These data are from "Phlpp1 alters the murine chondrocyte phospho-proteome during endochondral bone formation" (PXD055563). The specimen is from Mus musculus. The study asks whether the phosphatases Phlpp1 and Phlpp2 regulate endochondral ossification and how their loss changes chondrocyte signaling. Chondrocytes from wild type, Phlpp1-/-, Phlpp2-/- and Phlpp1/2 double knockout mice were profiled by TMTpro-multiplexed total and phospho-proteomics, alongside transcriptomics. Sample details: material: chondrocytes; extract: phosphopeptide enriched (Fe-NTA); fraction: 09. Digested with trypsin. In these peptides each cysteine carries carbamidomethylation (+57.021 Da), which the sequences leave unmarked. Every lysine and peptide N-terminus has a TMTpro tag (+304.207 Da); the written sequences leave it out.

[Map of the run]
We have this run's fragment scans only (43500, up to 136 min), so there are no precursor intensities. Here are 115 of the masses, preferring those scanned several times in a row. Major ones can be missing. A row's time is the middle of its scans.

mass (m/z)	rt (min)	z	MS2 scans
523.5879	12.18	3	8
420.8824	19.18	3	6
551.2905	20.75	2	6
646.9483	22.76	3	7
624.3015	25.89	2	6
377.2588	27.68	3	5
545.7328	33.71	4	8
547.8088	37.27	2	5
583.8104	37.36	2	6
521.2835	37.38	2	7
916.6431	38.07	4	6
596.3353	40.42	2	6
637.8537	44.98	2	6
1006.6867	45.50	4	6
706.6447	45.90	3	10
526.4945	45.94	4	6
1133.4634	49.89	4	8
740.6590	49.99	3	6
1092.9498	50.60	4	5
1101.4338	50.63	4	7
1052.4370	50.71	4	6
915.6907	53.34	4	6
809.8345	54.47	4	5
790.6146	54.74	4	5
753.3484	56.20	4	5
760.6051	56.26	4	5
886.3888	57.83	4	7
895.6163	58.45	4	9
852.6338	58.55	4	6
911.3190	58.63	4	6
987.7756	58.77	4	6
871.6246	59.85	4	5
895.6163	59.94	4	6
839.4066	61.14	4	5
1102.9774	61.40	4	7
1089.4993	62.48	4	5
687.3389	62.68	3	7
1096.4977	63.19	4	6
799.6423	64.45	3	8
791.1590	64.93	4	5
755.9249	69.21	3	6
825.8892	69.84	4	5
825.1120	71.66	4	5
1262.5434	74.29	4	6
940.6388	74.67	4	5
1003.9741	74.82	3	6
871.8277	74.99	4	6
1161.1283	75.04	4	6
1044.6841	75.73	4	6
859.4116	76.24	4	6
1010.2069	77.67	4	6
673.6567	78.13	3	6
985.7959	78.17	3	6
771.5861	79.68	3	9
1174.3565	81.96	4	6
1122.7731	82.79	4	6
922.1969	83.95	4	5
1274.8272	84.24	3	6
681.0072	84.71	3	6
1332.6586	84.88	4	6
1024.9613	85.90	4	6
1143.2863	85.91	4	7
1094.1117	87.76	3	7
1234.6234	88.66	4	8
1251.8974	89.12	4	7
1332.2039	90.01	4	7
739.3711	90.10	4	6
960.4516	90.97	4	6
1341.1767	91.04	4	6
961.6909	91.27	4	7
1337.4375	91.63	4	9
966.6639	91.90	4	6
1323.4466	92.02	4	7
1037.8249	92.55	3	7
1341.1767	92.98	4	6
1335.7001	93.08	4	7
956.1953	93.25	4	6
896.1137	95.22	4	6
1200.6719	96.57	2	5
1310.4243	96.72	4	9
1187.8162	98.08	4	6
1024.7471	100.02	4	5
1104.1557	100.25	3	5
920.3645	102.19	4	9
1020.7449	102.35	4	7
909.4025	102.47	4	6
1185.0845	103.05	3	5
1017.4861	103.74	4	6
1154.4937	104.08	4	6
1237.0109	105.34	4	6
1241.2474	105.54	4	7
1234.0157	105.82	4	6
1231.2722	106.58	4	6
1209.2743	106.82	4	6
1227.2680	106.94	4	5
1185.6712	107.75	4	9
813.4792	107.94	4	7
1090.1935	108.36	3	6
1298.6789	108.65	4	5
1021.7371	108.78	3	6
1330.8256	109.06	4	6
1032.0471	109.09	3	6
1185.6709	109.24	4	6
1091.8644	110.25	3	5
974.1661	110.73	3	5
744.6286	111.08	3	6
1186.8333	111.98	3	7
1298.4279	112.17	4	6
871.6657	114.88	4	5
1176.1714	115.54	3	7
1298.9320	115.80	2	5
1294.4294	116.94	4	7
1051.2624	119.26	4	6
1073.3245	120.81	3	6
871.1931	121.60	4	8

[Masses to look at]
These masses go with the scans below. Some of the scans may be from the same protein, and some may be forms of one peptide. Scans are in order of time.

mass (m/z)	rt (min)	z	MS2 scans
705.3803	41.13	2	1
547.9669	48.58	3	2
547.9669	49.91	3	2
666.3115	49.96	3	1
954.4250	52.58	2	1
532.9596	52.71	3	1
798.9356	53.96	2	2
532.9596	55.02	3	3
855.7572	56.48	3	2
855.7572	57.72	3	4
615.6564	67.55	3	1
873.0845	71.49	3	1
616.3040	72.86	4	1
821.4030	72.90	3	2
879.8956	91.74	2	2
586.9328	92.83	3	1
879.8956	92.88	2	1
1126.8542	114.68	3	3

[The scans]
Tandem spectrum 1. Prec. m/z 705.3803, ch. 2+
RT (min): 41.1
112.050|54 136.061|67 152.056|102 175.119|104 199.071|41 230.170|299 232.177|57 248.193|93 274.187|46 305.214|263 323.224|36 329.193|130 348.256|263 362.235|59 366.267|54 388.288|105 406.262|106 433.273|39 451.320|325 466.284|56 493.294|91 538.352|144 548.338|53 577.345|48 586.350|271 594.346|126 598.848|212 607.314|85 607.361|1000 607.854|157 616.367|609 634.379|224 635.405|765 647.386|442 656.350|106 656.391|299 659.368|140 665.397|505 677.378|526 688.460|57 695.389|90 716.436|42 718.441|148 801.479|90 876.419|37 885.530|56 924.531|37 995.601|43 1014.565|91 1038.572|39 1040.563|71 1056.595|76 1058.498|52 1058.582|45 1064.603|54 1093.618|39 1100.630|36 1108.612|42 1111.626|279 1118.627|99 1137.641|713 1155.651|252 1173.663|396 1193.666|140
Ion assignments: 305.214 [intact tag], 406.262 [b1], 451.320 [y1], 493.294 [b2], 538.352 [y2], 594.346 [b3], 635.405 [y3], 656.391 [prec-H3PO4(2+)], 677.378 [b4-H3PO4], 718.441 [y4-H3PO4]
Possible peptides:
- TSTT[Phospho]PSK: confident, 99%

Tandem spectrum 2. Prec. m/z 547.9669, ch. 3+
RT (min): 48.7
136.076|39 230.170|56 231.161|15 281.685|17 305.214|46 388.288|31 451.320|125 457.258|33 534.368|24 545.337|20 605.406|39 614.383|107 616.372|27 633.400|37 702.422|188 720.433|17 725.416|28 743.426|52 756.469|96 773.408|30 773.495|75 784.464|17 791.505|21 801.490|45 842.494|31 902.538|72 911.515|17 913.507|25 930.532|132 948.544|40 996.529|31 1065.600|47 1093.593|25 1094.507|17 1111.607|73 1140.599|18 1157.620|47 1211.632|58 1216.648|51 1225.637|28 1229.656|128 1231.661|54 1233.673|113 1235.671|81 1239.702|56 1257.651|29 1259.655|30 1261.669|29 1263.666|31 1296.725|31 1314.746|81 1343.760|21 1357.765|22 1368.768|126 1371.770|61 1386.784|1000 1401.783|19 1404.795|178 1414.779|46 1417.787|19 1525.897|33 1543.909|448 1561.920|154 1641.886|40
Ion assignments: 136.076 [Imm-Y], 231.161 [b1(2+)], 281.685 [b2(2+)], 305.214 [intact tag], 451.320 [y1], 534.368 [a2], 545.337 [b2-NH3], 605.406 [a3], 614.383 [y2], 616.372 [b3-NH3], 633.400 [b3], 702.422 [b4-H3PO4], 725.416 [y3-H2O], 743.426 [y3], 801.490 [b5-H3PO4], 842.494 [y4], 911.515 [y5-H3PO4], 930.532 [b6-H3PO4], 1093.593 [b7-H3PO4], 1641.886 [prec]
Possible peptides:
- RTAS[Phospho]VEYK: confident, 99%

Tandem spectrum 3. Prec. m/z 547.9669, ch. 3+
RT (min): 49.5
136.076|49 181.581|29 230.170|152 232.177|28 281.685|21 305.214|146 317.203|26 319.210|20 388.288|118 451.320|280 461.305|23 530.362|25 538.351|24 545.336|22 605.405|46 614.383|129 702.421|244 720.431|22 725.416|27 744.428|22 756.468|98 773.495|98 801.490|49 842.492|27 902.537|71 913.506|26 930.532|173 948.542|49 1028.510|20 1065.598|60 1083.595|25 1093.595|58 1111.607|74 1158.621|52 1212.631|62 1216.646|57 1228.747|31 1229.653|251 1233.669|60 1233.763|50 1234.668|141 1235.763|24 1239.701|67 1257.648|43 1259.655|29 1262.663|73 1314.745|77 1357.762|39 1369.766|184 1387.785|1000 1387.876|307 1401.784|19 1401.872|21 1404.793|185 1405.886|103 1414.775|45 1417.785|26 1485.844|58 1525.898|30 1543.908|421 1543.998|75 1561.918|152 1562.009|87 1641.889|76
The same precursor as scan 2. The peaks in common include that scan's b2(2+), y1, y2 and y4.
Ion assignments: 136.076 [Imm-Y], 281.685 [b2(2+)], 305.214 [intact tag], 317.203 [b3(2+)], 451.320 [y1], 545.336 [b2-NH3], 605.405 [a3], 614.383 [y2], 702.421 [b4-H3PO4], 725.416 [y3-H2O], 801.490 [b5-H3PO4], 842.492 [y4], 930.532 [b6-H3PO4], 1028.510 [b6], 1083.595 [y7-H3PO4], 1093.595 [b7-H3PO4], 1641.889 [prec]
Possible peptides:
- RTAS[Phospho]VEYK: confident, 99%

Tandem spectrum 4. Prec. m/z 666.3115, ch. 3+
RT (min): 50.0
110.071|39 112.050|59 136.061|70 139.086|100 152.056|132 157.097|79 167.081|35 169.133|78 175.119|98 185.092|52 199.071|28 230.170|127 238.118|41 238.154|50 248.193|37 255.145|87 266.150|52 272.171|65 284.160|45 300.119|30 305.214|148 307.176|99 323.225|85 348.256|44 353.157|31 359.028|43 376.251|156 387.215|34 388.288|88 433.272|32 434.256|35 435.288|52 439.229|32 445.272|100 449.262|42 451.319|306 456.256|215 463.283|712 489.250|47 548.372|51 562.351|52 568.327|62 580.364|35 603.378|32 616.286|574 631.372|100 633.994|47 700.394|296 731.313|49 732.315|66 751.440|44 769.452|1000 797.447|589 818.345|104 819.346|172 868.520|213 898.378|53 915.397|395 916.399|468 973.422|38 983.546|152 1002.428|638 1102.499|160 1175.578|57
Ion assignments: 157.097 [internal SP-CO], 167.081 [internal SP-H2O], 175.119 [y1], 185.092 [internal SP], 255.145 [y2-NH3], 266.150 [internal PVS-H2O], 272.171 [y2], 284.160 [internal PVS], 300.119 [internal PSD], 305.214 [intact tag], 348.256 [a1], 376.251 [b1], 435.288 [a2], 439.229 [y4-NH3], 445.272 [b2-H2O], 456.256 [y4], 463.283 [b2], 603.378 [a4], 616.286 [y5], 631.372 [b4], 700.394 [b5-H3PO4], 731.313 [y6], 732.315 [y6+i], 797.447 [b6-H3PO4], 818.345 [y7], 819.346 [y7+i], 898.378 [y8-NH3], 915.397 [y8], 916.399 [y8+i], 983.546 [b8-H3PO4], 1002.428 [y9]
Possible peptides:
- ASPAS[Phospho]PVSPSDCPSPR picked at isotope +1: confident, 99%

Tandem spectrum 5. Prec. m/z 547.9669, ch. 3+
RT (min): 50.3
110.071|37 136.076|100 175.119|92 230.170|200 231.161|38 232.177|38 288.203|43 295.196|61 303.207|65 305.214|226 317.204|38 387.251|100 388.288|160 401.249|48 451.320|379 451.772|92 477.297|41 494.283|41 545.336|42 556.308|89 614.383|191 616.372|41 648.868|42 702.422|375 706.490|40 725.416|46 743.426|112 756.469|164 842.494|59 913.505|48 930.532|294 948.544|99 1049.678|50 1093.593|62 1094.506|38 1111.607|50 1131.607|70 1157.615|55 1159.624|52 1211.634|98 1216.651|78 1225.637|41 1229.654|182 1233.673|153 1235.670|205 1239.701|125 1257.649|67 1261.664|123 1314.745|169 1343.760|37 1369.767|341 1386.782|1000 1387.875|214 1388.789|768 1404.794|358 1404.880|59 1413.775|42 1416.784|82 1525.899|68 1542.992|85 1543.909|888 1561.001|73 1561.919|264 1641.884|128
The same precursor as scan 2, but 2 min later. Shared peaks include that scan's b1(2+), y1, y2, y3 and y4.
Ion assignments: 136.076 [Imm-Y], 231.161 [b1(2+)], 305.214 [intact tag], 317.204 [b3(2+)], 401.249 [b5-H3PO4(2+)], 451.320 [y1], 545.336 [b2-NH3], 614.383 [y2], 616.372 [b3-NH3], 702.422 [b4-H3PO4], 725.416 [y3-H2O], 743.426 [y3], 842.494 [y4], 930.532 [b6-H3PO4], 1093.593 [b7-H3PO4], 1641.884 [prec]
Possible peptides:
- RTAS[Phospho]VEYK: confident, 99%

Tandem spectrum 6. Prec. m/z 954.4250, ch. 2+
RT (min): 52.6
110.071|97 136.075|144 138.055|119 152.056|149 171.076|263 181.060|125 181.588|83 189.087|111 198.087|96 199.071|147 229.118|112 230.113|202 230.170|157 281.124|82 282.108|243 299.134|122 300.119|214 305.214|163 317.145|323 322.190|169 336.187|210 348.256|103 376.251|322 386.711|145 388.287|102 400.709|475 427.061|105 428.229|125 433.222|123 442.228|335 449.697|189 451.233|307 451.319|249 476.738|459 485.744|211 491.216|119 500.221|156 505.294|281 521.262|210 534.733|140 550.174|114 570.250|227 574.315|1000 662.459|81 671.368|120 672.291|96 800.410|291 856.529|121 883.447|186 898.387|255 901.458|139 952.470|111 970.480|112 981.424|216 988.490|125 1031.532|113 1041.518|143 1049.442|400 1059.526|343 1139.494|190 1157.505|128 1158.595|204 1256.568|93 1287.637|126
Ion assignments: 189.087 [y2-H2O], 305.214 [intact tag], 317.145 [y3-H2O], 348.256 [a1], 376.251 [b1], 505.294 [b2], 574.315 [b3-H3PO4], 671.368 [b4-H3PO4], 672.291 [b3], 800.410 [b5-H3PO4], 898.387 [b5], 901.458 [b6-H3PO4], 981.424 [b6-H2O], 988.490 [b7-H3PO4], 1059.526 [b8-H3PO4], 1139.494 [y11], 1157.505 [b8], 1158.595 [b9-H3PO4], 1256.568 [b9], 1287.637 [b10-H3PO4]
Possible peptides:
- AES[Phospho]PETSAVESTQST: confident, 99%

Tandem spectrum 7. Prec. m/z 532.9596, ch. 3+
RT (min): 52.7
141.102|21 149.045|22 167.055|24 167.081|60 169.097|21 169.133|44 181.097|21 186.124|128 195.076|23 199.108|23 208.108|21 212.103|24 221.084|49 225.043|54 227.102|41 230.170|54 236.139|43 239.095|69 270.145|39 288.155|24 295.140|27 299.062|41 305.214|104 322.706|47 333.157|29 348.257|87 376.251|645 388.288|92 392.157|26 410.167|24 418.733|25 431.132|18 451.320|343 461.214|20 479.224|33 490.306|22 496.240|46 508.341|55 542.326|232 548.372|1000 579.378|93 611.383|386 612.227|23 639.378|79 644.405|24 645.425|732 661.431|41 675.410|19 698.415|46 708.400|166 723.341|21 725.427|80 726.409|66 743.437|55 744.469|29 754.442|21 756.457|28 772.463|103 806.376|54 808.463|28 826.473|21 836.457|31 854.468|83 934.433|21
Ion assignments: 305.214 [intact tag], 348.257 [a1], 376.251 [b1], 451.320 [y1], 542.326 [b3-H3PO4], 548.372 [y2], 639.378 [b4-H3PO4], 645.425 [y3], 726.409 [b5-H3PO4], 756.457 [y4-NH3], 806.376 [b5-H2O], 854.468 [b6-H3PO4], 934.433 [b6-H2O]
Possible peptides:
- APS[Phospho]PSQPPK: confident, 99%

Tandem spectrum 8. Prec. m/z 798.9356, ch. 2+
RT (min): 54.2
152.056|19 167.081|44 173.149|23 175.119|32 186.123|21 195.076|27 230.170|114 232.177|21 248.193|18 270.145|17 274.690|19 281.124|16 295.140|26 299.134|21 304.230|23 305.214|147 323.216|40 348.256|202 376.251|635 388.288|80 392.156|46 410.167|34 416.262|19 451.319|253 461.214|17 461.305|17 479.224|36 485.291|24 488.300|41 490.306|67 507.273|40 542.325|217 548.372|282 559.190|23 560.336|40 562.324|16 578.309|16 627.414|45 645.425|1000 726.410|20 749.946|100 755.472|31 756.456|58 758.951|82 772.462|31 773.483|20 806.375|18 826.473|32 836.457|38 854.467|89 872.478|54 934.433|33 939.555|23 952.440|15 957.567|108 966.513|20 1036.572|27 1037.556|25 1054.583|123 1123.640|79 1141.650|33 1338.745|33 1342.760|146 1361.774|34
Same neutral mass as scan 7, at another charge. The peaks in common include that scan's b1, y1, y2 and y3.
Ion assignments: 305.214 [intact tag], 348.256 [a1], 376.251 [b1], 451.319 [y1], 542.325 [b3-H3PO4], 548.372 [y2], 562.324 [y8-H3PO4(2+)], 627.414 [y3-H2O], 645.425 [y3], 726.410 [b5-H3PO4], 749.946 [prec-H3PO4(2+)], 755.472 [y4-H2O], 756.456 [y4-NH3], 773.483 [y4], 806.375 [b5-H2O], 854.467 [b6-H3PO4], 934.433 [b6-H2O], 939.555 [y6-H2O], 952.440 [b6], 957.567 [y6], 1123.640 [y8-H3PO4]
Possible peptides:
- APS[Phospho]PSQPPK: confident, 98%

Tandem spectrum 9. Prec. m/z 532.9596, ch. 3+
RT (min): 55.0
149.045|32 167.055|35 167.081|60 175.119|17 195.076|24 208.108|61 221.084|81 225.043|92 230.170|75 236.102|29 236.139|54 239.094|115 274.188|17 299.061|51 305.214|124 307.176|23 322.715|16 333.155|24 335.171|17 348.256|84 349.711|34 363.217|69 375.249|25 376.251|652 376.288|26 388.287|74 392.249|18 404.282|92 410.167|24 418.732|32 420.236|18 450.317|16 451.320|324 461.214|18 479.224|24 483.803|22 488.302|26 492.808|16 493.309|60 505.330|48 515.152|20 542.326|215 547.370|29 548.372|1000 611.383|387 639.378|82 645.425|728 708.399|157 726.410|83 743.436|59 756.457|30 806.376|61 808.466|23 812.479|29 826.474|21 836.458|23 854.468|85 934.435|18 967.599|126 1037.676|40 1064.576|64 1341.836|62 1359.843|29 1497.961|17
Same precursor as scan 7, but 2 min later. The peaks in common include scan 7's b1, y1, y2 and y3.
Ion assignments: 305.214 [intact tag], 348.256 [a1], 376.251 [b1], 451.320 [y1], 542.326 [b3-H3PO4], 548.372 [y2], 639.378 [b4-H3PO4], 645.425 [y3], 726.410 [b5-H3PO4], 756.457 [y4-NH3], 806.376 [b5-H2O], 854.468 [b6-H3PO4], 934.435 [b6-H2O]
Possible peptides:
- APS[Phospho]PSQPPK: confident, 98%

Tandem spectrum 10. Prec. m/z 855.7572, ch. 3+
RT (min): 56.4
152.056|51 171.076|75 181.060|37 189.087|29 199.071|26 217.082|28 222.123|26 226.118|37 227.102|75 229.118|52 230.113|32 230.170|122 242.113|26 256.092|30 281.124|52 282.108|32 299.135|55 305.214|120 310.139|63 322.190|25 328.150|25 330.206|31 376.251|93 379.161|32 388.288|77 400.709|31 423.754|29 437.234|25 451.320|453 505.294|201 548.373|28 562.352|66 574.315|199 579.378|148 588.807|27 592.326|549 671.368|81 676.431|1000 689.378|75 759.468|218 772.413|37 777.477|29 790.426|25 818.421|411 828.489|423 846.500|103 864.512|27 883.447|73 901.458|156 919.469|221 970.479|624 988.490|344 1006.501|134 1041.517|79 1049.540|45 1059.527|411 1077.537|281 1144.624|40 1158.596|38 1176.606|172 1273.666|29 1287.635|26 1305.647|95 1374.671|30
Ion assignments: 171.076 [internal TS-H2O], 189.087 [internal TS], 199.071 [internal ES-H2O], 217.082 [internal ES], 226.118 [internal PQ], 227.102 [internal PE], 229.118 [internal VE], 230.113 [internal TQ], 305.214 [intact tag], 310.139 [internal PET-H2O], 328.150 [internal PET], 330.206 [y3-NH3(2+)], 376.251 [b1], 423.754 [y5-H2O(2+)], 451.320 [y1], 505.294 [b2], 562.352 [y2-NH3], 574.315 [b3-H2O], 579.378 [y2], 592.326 [b3], 671.368 [b4-H2O], 676.431 [y3], 689.378 [b4], 759.468 [y4-H2O], 777.477 [y4], 790.426 [a5], 818.421 [b5], 846.500 [y5-H2O], 864.512 [y5], 901.458 [b6-H2O], 919.469 [b6], 988.490 [b7-H2O], 1006.501 [b7], 1049.540 [a8], 1059.527 [b8-H2O], 1077.537 [b8], 1158.596 [b9-H2O], 1176.606 [b9], 1287.635 [b10-H2O], 1305.647 [b10], 1374.671 [b11-H3PO4]
Possible peptides:
- AESPETSAVES[Phospho]TQSTPQK: tentative, 40%
- AESPETSAVESTQST[Phospho]PQK: doubtful, 25%
- AESPETSAVESTQS[Phospho]TPQK: doubtful, 20%
- AESPETSAVEST[Phospho]QSTPQK: doubtful, 15%

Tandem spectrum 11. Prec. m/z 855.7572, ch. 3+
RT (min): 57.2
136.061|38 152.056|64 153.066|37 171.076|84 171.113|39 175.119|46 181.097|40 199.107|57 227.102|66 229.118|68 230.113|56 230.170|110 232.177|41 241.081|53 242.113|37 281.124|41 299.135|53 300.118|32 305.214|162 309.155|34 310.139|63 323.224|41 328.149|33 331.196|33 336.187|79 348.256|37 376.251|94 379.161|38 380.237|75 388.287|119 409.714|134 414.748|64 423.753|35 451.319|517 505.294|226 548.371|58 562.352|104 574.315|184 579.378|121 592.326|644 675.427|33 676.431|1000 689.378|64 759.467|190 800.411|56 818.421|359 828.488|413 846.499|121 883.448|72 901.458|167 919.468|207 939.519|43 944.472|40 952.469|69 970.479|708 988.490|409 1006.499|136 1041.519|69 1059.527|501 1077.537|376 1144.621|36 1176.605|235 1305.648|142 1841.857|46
Ion assignments: 171.113 [internal AV], 199.107 [internal PE-CO], 227.102 [internal PE], 229.118 [internal VE], 230.113 [internal TQ], 305.214 [intact tag], 310.139 [internal PET-H2O], 328.149 [internal PET], 348.256 [a1], 376.251 [b1], 380.237 [y4-H3PO4(2+)], 423.753 [y5-H3PO4(2+)], 451.319 [y1], 505.294 [b2], 562.352 [y2-NH3], 574.315 [b3-H2O], 579.378 [y2], 592.326 [b3], 676.431 [y3], 689.378 [b4], 759.467 [y4-H3PO4], 800.411 [b5-H2O], 818.421 [b5], 846.499 [y5-H3PO4], 901.458 [b6-H2O], 919.468 [b6], 944.472 [y5], 988.490 [b7-H2O], 1006.499 [b7], 1059.527 [b8-H2O], 1077.537 [b8], 1176.605 [b9], 1305.648 [b10]
Possible peptides:
- AESPETSAVESTQST[Phospho]PQK: confident, 99%

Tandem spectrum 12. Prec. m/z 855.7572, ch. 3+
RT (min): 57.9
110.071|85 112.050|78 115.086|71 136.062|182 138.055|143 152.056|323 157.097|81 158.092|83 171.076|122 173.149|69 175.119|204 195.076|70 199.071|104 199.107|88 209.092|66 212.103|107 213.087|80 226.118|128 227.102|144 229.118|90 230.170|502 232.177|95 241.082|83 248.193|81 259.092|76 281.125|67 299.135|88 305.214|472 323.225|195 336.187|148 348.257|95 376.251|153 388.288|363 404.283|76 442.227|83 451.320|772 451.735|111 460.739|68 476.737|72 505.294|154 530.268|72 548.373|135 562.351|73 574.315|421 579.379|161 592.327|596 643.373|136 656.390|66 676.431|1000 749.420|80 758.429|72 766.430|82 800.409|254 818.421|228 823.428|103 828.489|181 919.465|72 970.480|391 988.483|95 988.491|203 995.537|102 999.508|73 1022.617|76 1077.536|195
The same precursor as scan 11. Recurring here: scan 11's b2, b3, b5, b6, b8, y1, y2 and y3.
Ion assignments: 305.214 [intact tag], 348.257 [a1], 376.251 [b1], 451.320 [y1], 505.294 [b2], 562.351 [y2-NH3], 574.315 [b3-H2O], 579.379 [y2], 592.327 [b3], 676.431 [y3], 800.409 [b5-H2O], 818.421 [b5], 919.465 [b6], 988.491 [b7-H2O], 1077.536 [b8]
Possible peptides:
- AESPETSAVESTQST[Phospho]PQK: tentative, 60%
- AESPETSAVESTQS[Phospho]TPQK: doubtful, 20%
- AESPETSAVES[Phospho]TQSTPQK: doubtful, 5%

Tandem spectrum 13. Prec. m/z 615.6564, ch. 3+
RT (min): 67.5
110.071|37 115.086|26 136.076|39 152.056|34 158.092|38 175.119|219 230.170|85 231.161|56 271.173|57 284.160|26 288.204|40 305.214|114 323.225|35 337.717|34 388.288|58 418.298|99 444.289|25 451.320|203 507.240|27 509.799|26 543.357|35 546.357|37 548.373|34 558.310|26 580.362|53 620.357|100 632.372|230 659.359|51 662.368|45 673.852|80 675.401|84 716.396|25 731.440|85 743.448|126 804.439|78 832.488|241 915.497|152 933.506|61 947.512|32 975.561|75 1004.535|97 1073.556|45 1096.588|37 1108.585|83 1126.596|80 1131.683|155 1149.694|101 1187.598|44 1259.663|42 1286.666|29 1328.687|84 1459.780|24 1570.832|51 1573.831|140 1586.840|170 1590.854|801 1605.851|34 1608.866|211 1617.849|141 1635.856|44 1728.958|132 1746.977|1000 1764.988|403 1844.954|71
Ion assignments: 158.092 [y1-NH3], 175.119 [y1], 231.161 [b1(2+)], 271.173 [y2-NH3], 288.204 [y2], 305.214 [intact tag], 337.717 [b3(2+)], 507.240 [b6(2+)], 543.357 [b2-NH3], 558.310 [b8-H3PO4(2+)], 632.372 [y6], 673.852 [b11-H3PO4(2+)], 731.440 [y7], 743.448 [b4-H3PO4], 832.488 [y8], 915.497 [b6-H3PO4], 947.512 [y9], 1004.535 [y10], 1073.556 [y11-H3PO4], 1187.598 [y12-H3PO4], 1259.663 [b10-H3PO4], 1286.666 [y13-H3PO4], 1459.780 [b12-H3PO4], 1844.954 [prec]
Possible peptides:
- RVNS[Phospho]GDTVGSSLLR: confident, 99%

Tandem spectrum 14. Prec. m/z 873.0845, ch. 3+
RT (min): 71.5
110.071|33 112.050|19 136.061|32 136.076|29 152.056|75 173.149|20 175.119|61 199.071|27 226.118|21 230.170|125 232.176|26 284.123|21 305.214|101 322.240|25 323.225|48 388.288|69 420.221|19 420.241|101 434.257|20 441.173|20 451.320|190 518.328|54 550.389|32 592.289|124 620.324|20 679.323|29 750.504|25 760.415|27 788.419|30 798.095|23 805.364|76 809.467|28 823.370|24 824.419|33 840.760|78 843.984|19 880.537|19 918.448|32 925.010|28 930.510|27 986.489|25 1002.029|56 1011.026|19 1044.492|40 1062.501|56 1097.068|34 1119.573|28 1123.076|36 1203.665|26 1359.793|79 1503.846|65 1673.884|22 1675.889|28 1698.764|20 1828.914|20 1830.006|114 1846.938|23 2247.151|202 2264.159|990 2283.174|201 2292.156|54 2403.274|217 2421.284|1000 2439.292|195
Ion assignments: 305.214 [intact tag], 420.241 [b1], 451.320 [y1], 518.328 [y6(2+)], 550.389 [y2], 592.289 [b3], 679.323 [b4], 750.504 [y4], 805.364 [b6-H2O], 823.370 [b6], 918.448 [b7-H2O], 1062.501 [b9-H3PO4], 1359.793 [y10-H3PO4]
Possible peptides:
- DGDSGSLGS[Phospho]PS[Phospho]ASRESLVK: doubtful, 30%
- DGDSGSLGS[Phospho]PSAS[Phospho]RESLVK: doubtful, 30%
- DGDSGS[Phospho]LGSPS[Phospho]ASRESLVK: doubtful, 20%
- DGDSGS[Phospho]LGSPSAS[Phospho]RESLVK: doubtful, 15%

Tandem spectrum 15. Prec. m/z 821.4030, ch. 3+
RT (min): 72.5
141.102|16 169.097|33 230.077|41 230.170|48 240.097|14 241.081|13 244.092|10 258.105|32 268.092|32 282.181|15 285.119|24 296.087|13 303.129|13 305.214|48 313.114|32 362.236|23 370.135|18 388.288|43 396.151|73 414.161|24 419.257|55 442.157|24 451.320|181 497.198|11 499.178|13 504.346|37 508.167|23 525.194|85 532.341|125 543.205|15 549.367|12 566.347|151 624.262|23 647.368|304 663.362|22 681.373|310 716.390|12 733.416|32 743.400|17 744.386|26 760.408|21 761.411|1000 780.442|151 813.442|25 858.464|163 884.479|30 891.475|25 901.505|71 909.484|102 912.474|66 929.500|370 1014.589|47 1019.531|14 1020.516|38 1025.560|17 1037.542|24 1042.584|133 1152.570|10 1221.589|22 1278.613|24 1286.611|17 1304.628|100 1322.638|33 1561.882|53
Ion assignments: 141.102 [internal PA-CO], 169.097 [internal PA], 230.077 [internal DN], 244.092 [internal DQ], 282.181 [internal PAI], 305.214 [intact tag], 362.236 [b1], 419.257 [b2], 451.320 [y1], 504.346 [a3], 532.341 [b3], 566.347 [y2], 647.368 [b4], 663.362 [y3-H2O], 681.373 [y3], 733.416 [a5], 743.400 [b5-H2O], 744.386 [b5-NH3], 761.411 [b5], 780.442 [y4], 858.464 [b6], 891.475 [y5-H2O], 901.505 [a7], 909.484 [y5], 912.474 [b7-NH3], 929.500 [b7], 1014.589 [a8], 1019.531 [y6-H2O], 1020.516 [y6-NH3], 1025.560 [b8-NH3], 1037.542 [y6], 1042.584 [b8], 1152.570 [y7], 1221.589 [y8-H3PO4], 1322.638 [y9-H3PO4]
Possible peptides:
- GGIDNPAITS[Phospho]DQEVDDK: leaning, 75%
- GGIDNPAIT[Phospho]SDQEVDDK: doubtful, 20%

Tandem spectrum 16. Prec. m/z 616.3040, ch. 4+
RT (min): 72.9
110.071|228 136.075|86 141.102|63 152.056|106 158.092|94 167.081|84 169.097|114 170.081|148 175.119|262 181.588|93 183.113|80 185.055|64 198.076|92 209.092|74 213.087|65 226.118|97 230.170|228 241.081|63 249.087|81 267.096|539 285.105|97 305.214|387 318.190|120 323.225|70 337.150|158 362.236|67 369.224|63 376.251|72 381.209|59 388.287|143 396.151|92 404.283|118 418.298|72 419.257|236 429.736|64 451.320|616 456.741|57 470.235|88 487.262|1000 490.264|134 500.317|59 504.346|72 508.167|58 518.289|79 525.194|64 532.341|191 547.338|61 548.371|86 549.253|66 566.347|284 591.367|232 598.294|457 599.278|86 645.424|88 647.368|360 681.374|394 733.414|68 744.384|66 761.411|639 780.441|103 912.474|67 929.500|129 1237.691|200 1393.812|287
Ion assignments: 305.214 [intact tag], 362.236 [b1], 419.257 [b2], 451.320 [y1], 504.346 [a3], 532.341 [b3], 566.347 [y2], 647.368 [b4], 681.374 [y3], 733.414 [a5], 744.384 [b5-NH3], 761.411 [b5], 780.441 [y4], 912.474 [b7-NH3], 929.500 [b7]
Possible peptides:
- GGIDNPAITS[Phospho]DQEVDDK: tentative, 55%
- GGIDNPAIT[Phospho]SDQEVDDK: tentative, 45%

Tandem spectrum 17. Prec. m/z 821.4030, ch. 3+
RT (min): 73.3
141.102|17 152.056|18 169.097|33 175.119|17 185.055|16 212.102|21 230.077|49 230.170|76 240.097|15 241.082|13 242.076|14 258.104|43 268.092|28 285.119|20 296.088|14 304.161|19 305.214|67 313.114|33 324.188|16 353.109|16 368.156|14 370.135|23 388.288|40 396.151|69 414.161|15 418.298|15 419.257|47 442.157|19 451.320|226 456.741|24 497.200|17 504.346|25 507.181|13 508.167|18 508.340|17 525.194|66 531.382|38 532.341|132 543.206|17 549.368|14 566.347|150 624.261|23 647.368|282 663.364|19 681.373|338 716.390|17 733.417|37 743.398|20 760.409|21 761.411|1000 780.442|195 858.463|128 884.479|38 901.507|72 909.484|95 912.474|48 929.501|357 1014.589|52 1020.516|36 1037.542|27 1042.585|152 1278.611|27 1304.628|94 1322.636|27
Ion assignments: 141.102 [internal PA-CO], 169.097 [internal PA], 212.102 [internal NP], 230.077 [internal DN], 305.214 [intact tag], 419.257 [b2], 451.320 [y1], 504.346 [a3], 532.341 [b3], 566.347 [y2], 647.368 [b4], 663.364 [y3-H2O], 681.373 [y3], 733.417 [a5], 743.398 [b5-H2O], 761.411 [b5], 780.442 [y4], 858.463 [b6], 901.507 [a7], 909.484 [y5], 912.474 [b7-NH3], 929.501 [b7], 1014.589 [a8], 1020.516 [y6-NH3], 1037.542 [y6], 1042.585 [b8], 1322.636 [y9-H3PO4]
Possible peptides:
- GGIDNPAITS[Phospho]DQEVDDK: tentative, 60%
- GGIDNPAIT[Phospho]SDQEVDDK: tentative, 40%

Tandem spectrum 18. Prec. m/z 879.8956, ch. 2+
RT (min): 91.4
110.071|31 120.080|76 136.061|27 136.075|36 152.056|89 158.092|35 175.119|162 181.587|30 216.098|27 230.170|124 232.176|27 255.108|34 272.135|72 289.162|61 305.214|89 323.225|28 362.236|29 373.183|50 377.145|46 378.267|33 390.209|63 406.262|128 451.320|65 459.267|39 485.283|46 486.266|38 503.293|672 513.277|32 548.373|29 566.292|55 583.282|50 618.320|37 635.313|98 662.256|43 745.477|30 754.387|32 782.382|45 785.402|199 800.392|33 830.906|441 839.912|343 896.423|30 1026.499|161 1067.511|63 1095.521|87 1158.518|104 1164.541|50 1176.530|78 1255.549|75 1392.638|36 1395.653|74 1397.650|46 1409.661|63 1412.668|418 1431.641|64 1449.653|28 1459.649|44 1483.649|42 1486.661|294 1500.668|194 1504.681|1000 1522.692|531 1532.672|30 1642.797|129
Ion assignments: 120.080 [Imm-F], 158.092 [y1-NH3], 175.119 [y1], 272.135 [y2-NH3], 289.162 [y2], 305.214 [intact tag], 373.183 [y3-NH3], 377.145 [internal GGFD], 378.267 [a1], 390.209 [y3], 406.262 [b1], 485.283 [y4-H2O], 486.266 [y4-NH3], 503.293 [y4], 566.292 [b2], 618.320 [y5], 635.313 [b3-H3PO4], 782.382 [b4-H3PO4], 830.906 [prec-H3PO4(2+)], 896.423 [b6-H3PO4], 1026.499 [y9], 1095.521 [y10-H3PO4], 1158.518 [b8-H3PO4], 1255.549 [y11-H3PO4]
Possible peptides:
- TCS[Phospho]FGGFDLTNR: confident, 99%

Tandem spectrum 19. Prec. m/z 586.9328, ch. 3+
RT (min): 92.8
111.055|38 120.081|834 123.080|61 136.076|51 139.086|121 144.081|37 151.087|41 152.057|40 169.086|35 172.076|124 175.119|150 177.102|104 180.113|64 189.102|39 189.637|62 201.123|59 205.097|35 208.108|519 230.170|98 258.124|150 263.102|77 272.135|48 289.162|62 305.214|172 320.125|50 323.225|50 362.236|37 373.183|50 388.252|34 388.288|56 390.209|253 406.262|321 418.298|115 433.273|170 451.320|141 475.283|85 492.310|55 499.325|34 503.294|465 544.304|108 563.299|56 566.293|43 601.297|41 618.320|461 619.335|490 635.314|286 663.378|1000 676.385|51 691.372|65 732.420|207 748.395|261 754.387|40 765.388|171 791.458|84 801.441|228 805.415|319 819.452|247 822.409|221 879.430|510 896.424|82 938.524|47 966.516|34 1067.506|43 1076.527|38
Same neutral mass as scan 18, at another charge. Shared peaks include scan 18's b1, b2, y1, y2, y3, y4 and y5.
Ion assignments: 120.081 [Imm-F], 175.119 [y1], 272.135 [y2-NH3], 289.162 [y2], 305.214 [intact tag], 320.125 [internal GFD], 373.183 [y3-NH3], 390.209 [y3], 406.262 [b1], 503.294 [y4], 566.293 [b2], 601.297 [y5-NH3], 618.320 [y5], 635.314 [b3-H3PO4], 765.388 [y6], 822.409 [y7], 879.430 [y8], 896.424 [b6-H3PO4]
Possible peptides:
- TCS[Phospho]FGGFDLTNR: confident, 99%

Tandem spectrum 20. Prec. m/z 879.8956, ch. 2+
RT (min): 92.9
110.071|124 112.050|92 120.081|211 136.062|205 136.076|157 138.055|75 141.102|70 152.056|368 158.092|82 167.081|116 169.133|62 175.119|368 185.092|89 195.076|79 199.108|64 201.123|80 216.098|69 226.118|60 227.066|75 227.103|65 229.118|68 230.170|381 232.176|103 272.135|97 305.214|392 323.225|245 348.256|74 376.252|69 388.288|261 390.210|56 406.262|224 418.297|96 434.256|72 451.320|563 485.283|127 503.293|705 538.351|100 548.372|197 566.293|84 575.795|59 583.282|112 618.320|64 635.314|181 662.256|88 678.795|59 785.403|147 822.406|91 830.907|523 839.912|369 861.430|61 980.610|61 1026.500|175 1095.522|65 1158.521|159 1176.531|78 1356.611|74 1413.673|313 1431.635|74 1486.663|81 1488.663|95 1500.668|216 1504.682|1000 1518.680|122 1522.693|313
The same precursor as scan 18, but 2 min later. The peaks in common include scan 18's b1, b2, y1, y3, y4, y5 and y9.
Ion assignments: 120.081 [Imm-F], 158.092 [y1-NH3], 175.119 [y1], 272.135 [y2-NH3], 305.214 [intact tag], 390.210 [y3], 406.262 [b1], 485.283 [y4-H2O], 503.293 [y4], 566.293 [b2], 618.320 [y5], 635.314 [b3-H3PO4], 822.406 [y7], 830.907 [prec-H3PO4(2+)], 1026.500 [y9], 1095.522 [y10-H3PO4], 1158.521 [b8-H3PO4]
Possible peptides:
- TCS[Phospho]FGGFDLTNR: confident, 99%

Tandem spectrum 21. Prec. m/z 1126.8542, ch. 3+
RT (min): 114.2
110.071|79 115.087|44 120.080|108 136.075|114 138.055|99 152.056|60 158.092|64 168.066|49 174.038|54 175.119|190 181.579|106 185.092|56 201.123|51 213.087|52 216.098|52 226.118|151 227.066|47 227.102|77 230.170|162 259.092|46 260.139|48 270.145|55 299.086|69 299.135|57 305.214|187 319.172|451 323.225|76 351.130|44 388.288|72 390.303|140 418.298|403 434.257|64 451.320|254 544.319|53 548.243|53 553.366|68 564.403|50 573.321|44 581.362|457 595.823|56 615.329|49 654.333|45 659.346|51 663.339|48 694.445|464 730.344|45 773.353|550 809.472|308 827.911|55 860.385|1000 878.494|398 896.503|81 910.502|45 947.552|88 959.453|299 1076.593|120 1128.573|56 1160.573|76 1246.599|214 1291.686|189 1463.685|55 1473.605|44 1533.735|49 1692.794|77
Ion assignments: 120.080 [Imm-F], 136.075 [Imm-Y], 158.092 [y1-NH3], 175.119 [y1], 185.092 [internal SP], 201.123 [internal SI], 216.098 [internal TN], 226.118 [internal PQ], 305.214 [intact tag], 319.172 [y3], 390.303 [a1], 418.298 [b1], 548.243 [y6], 553.366 [a2], 581.362 [b2], 694.445 [b3], 773.353 [y8], 809.472 [b4], 860.385 [y9], 878.494 [b5-H3PO4], 959.453 [y10], 1076.593 [b7-H3PO4], 1246.599 [y13], 1291.686 [b9-H3PO4], 1533.735 [y16-H3PO4]
Possible peptides:
- IYIDS[Phospho]PTNTSISAAS[Phospho]FSSLVSPQGGDGSR: doubtful, 20%
- IYIDSPT[Phospho]NTSISAAS[Phospho]FSSLVSPQGGDGSR: doubtful, 15%
- IYIDS[Phospho]PTNTSIS[Phospho]AASFSSLVSPQGGDGSR: doubtful, 15%
- IYIDS[Phospho]PTNTS[Phospho]ISAASFSSLVSPQGGDGSR: doubtful, 15%

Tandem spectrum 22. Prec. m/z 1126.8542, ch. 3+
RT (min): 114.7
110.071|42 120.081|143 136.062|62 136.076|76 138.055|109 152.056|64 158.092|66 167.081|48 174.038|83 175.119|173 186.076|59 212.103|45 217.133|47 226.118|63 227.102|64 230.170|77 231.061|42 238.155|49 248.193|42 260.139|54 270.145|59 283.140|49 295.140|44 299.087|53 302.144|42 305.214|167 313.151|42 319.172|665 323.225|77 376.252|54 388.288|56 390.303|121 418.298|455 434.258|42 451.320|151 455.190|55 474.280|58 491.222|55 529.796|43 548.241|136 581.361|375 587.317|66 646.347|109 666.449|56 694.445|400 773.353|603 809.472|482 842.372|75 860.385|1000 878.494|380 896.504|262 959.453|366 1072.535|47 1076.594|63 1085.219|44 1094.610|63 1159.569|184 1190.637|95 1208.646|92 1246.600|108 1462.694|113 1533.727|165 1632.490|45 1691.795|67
Ion assignments: 120.081 [Imm-F], 136.076 [Imm-Y], 158.092 [y1-NH3], 175.119 [y1], 226.118 [internal PQ], 283.140 [internal PQG], 295.140 [internal PTN-H2O], 302.144 [y3-NH3], 305.214 [intact tag], 313.151 [internal PTN], 319.172 [y3], 390.303 [a1], 418.298 [b1], 455.190 [internal PQGGD], 491.222 [y5], 548.241 [y6], 581.361 [b2], 666.449 [a3], 694.445 [b3], 773.353 [y8], 809.472 [b4], 842.372 [y9-H2O], 860.385 [y9], 878.494 [b5-H2O], 896.504 [b5], 959.453 [y10], 1072.535 [y11], 1076.594 [b7-H2O], 1094.610 [b7], 1159.569 [y12], 1190.637 [b8-H2O], 1208.646 [b8], 1246.600 [y13], 1462.694 [y15-H3PO4], 1533.727 [y16-H3PO4], 1691.795 [y18-H3PO4]
Possible peptides:
- IYIDSPTNT[Phospho]SISAAS[Phospho]FSSLVSPQGGDGSR: tentative, 60%
- IYIDSPTNTS[Phospho]ISAAS[Phospho]FSSLVSPQGGDGSR: doubtful, 20%
- IYIDSPTNT[Phospho]SISAASFS[Phospho]SLVSPQGGDGSR: doubtful, 5%

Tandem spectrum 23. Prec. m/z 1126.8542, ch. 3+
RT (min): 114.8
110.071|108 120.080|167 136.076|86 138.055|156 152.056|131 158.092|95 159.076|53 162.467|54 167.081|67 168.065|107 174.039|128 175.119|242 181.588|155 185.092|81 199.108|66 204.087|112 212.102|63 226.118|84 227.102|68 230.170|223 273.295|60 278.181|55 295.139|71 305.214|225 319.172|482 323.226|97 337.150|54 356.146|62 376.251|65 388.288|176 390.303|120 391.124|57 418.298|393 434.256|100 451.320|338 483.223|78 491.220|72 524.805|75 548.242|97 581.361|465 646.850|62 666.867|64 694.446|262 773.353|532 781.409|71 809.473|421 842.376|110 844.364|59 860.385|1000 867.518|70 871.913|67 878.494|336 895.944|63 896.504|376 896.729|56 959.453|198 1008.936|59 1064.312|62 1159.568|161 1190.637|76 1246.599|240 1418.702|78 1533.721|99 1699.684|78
Ion assignments: 120.080 [Imm-F], 136.076 [Imm-Y], 158.092 [y1-NH3], 159.076 [internal SA], 167.081 [internal SP-H2O], 175.119 [y1], 185.092 [internal SP], 226.118 [internal PQ], 305.214 [intact tag], 319.172 [y3], 390.303 [a1], 418.298 [b1], 491.220 [y5], 548.242 [y6], 581.361 [b2], 694.446 [b3], 773.353 [y8], 809.473 [b4], 842.376 [y9-H2O], 860.385 [y9], 878.494 [b5-H2O], 896.504 [b5], 959.453 [y10], 1159.568 [y12], 1190.637 [b8-H3PO4], 1246.599 [y13], 1533.721 [y16-H3PO4]
Possible peptides:
- IYIDSPT[Phospho]NTSISAAS[Phospho]FSSLVSPQGGDGSR: doubtful, 25%
- IYIDSPTNTS[Phospho]ISAAS[Phospho]FSSLVSPQGGDGSR: doubtful, 15%
- IYIDSPTNT[Phospho]SISAAS[Phospho]FSSLVSPQGGDGSR: doubtful, 10%
- IYIDSPT[Phospho]NTS[Phospho]ISAASFSSLVSPQGGDGSR: doubtful, 10%

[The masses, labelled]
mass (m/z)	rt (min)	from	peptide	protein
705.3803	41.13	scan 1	TSTT[Phospho]PSK	Brpf1
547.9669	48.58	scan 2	RTAS[Phospho]VEYK	Smpd3
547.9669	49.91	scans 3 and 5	RTAS[Phospho]VEYK	Smpd3
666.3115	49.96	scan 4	ASPAS[Phospho]PVSPSDCPSPR picked at isotope +1	Sash1
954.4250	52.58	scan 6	AES[Phospho]PETSAVESTQST	Pds5b
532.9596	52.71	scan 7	APS[Phospho]PSQPPK	Pds5b
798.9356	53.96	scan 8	APS[Phospho]PSQPPK	Pds5b
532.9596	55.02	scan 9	APS[Phospho]PSQPPK	Pds5b
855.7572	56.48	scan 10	AESPETSAVES[Phospho]TQSTPQK (site uncertain)	Pds5b
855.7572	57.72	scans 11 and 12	AESPETSAVESTQST[Phospho]PQK	Pds5b
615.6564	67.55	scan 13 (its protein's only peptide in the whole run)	RVNS[Phospho]GDTVGSSLLR	Mycbp2 (rests on one peptide)
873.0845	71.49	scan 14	DGDSGSLGS[Phospho]PS[Phospho]ASRESLVK (site uncertain)	Smpd3
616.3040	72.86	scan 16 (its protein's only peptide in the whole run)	GGIDNPAITS[Phospho]DQEVDDK (site uncertain)	Arhgap5 (rests on one peptide)
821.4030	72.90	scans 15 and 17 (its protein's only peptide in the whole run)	GGIDNPAITS[Phospho]DQEVDDK (site uncertain)	Arhgap5 (rests on one peptide)
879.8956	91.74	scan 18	TCS[Phospho]FGGFDLTNR	Sash1
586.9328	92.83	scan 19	TCS[Phospho]FGGFDLTNR	Sash1
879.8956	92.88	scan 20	TCS[Phospho]FGGFDLTNR	Sash1
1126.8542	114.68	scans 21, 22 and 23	IYIDSPTNT[Phospho]SISAAS[Phospho]FSSLVSPQGGDGSR (site uncertain)	Smpd3

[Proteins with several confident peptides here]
- Scans 2, 3, 5, 14 and 22: 3 peptides of Sphingomyelin phosphodiesterase 3 (Smpd3, Q9JJY3). These scans cover residues 169-197, 205-212 and 284-302 of its 655 residues. Scans 21 and 23 may belong here too.
- Scans 4, 18, 19 and 20: 2 peptides of SAM and SH3 domain-containing protein 1 (Sash1, P59808). These scans cover residues 398-409 and 1007-1022 of its 1230 residues.
- Scans 6, 7, 8, 9, 10, 11 and 12: 3 peptides of Sister chromatid cohesion protein PDS5 homolog B (Pds5b, Q4VA53). These scans cover residues 1354-1371 and 1379-1387 of its 1446 residues.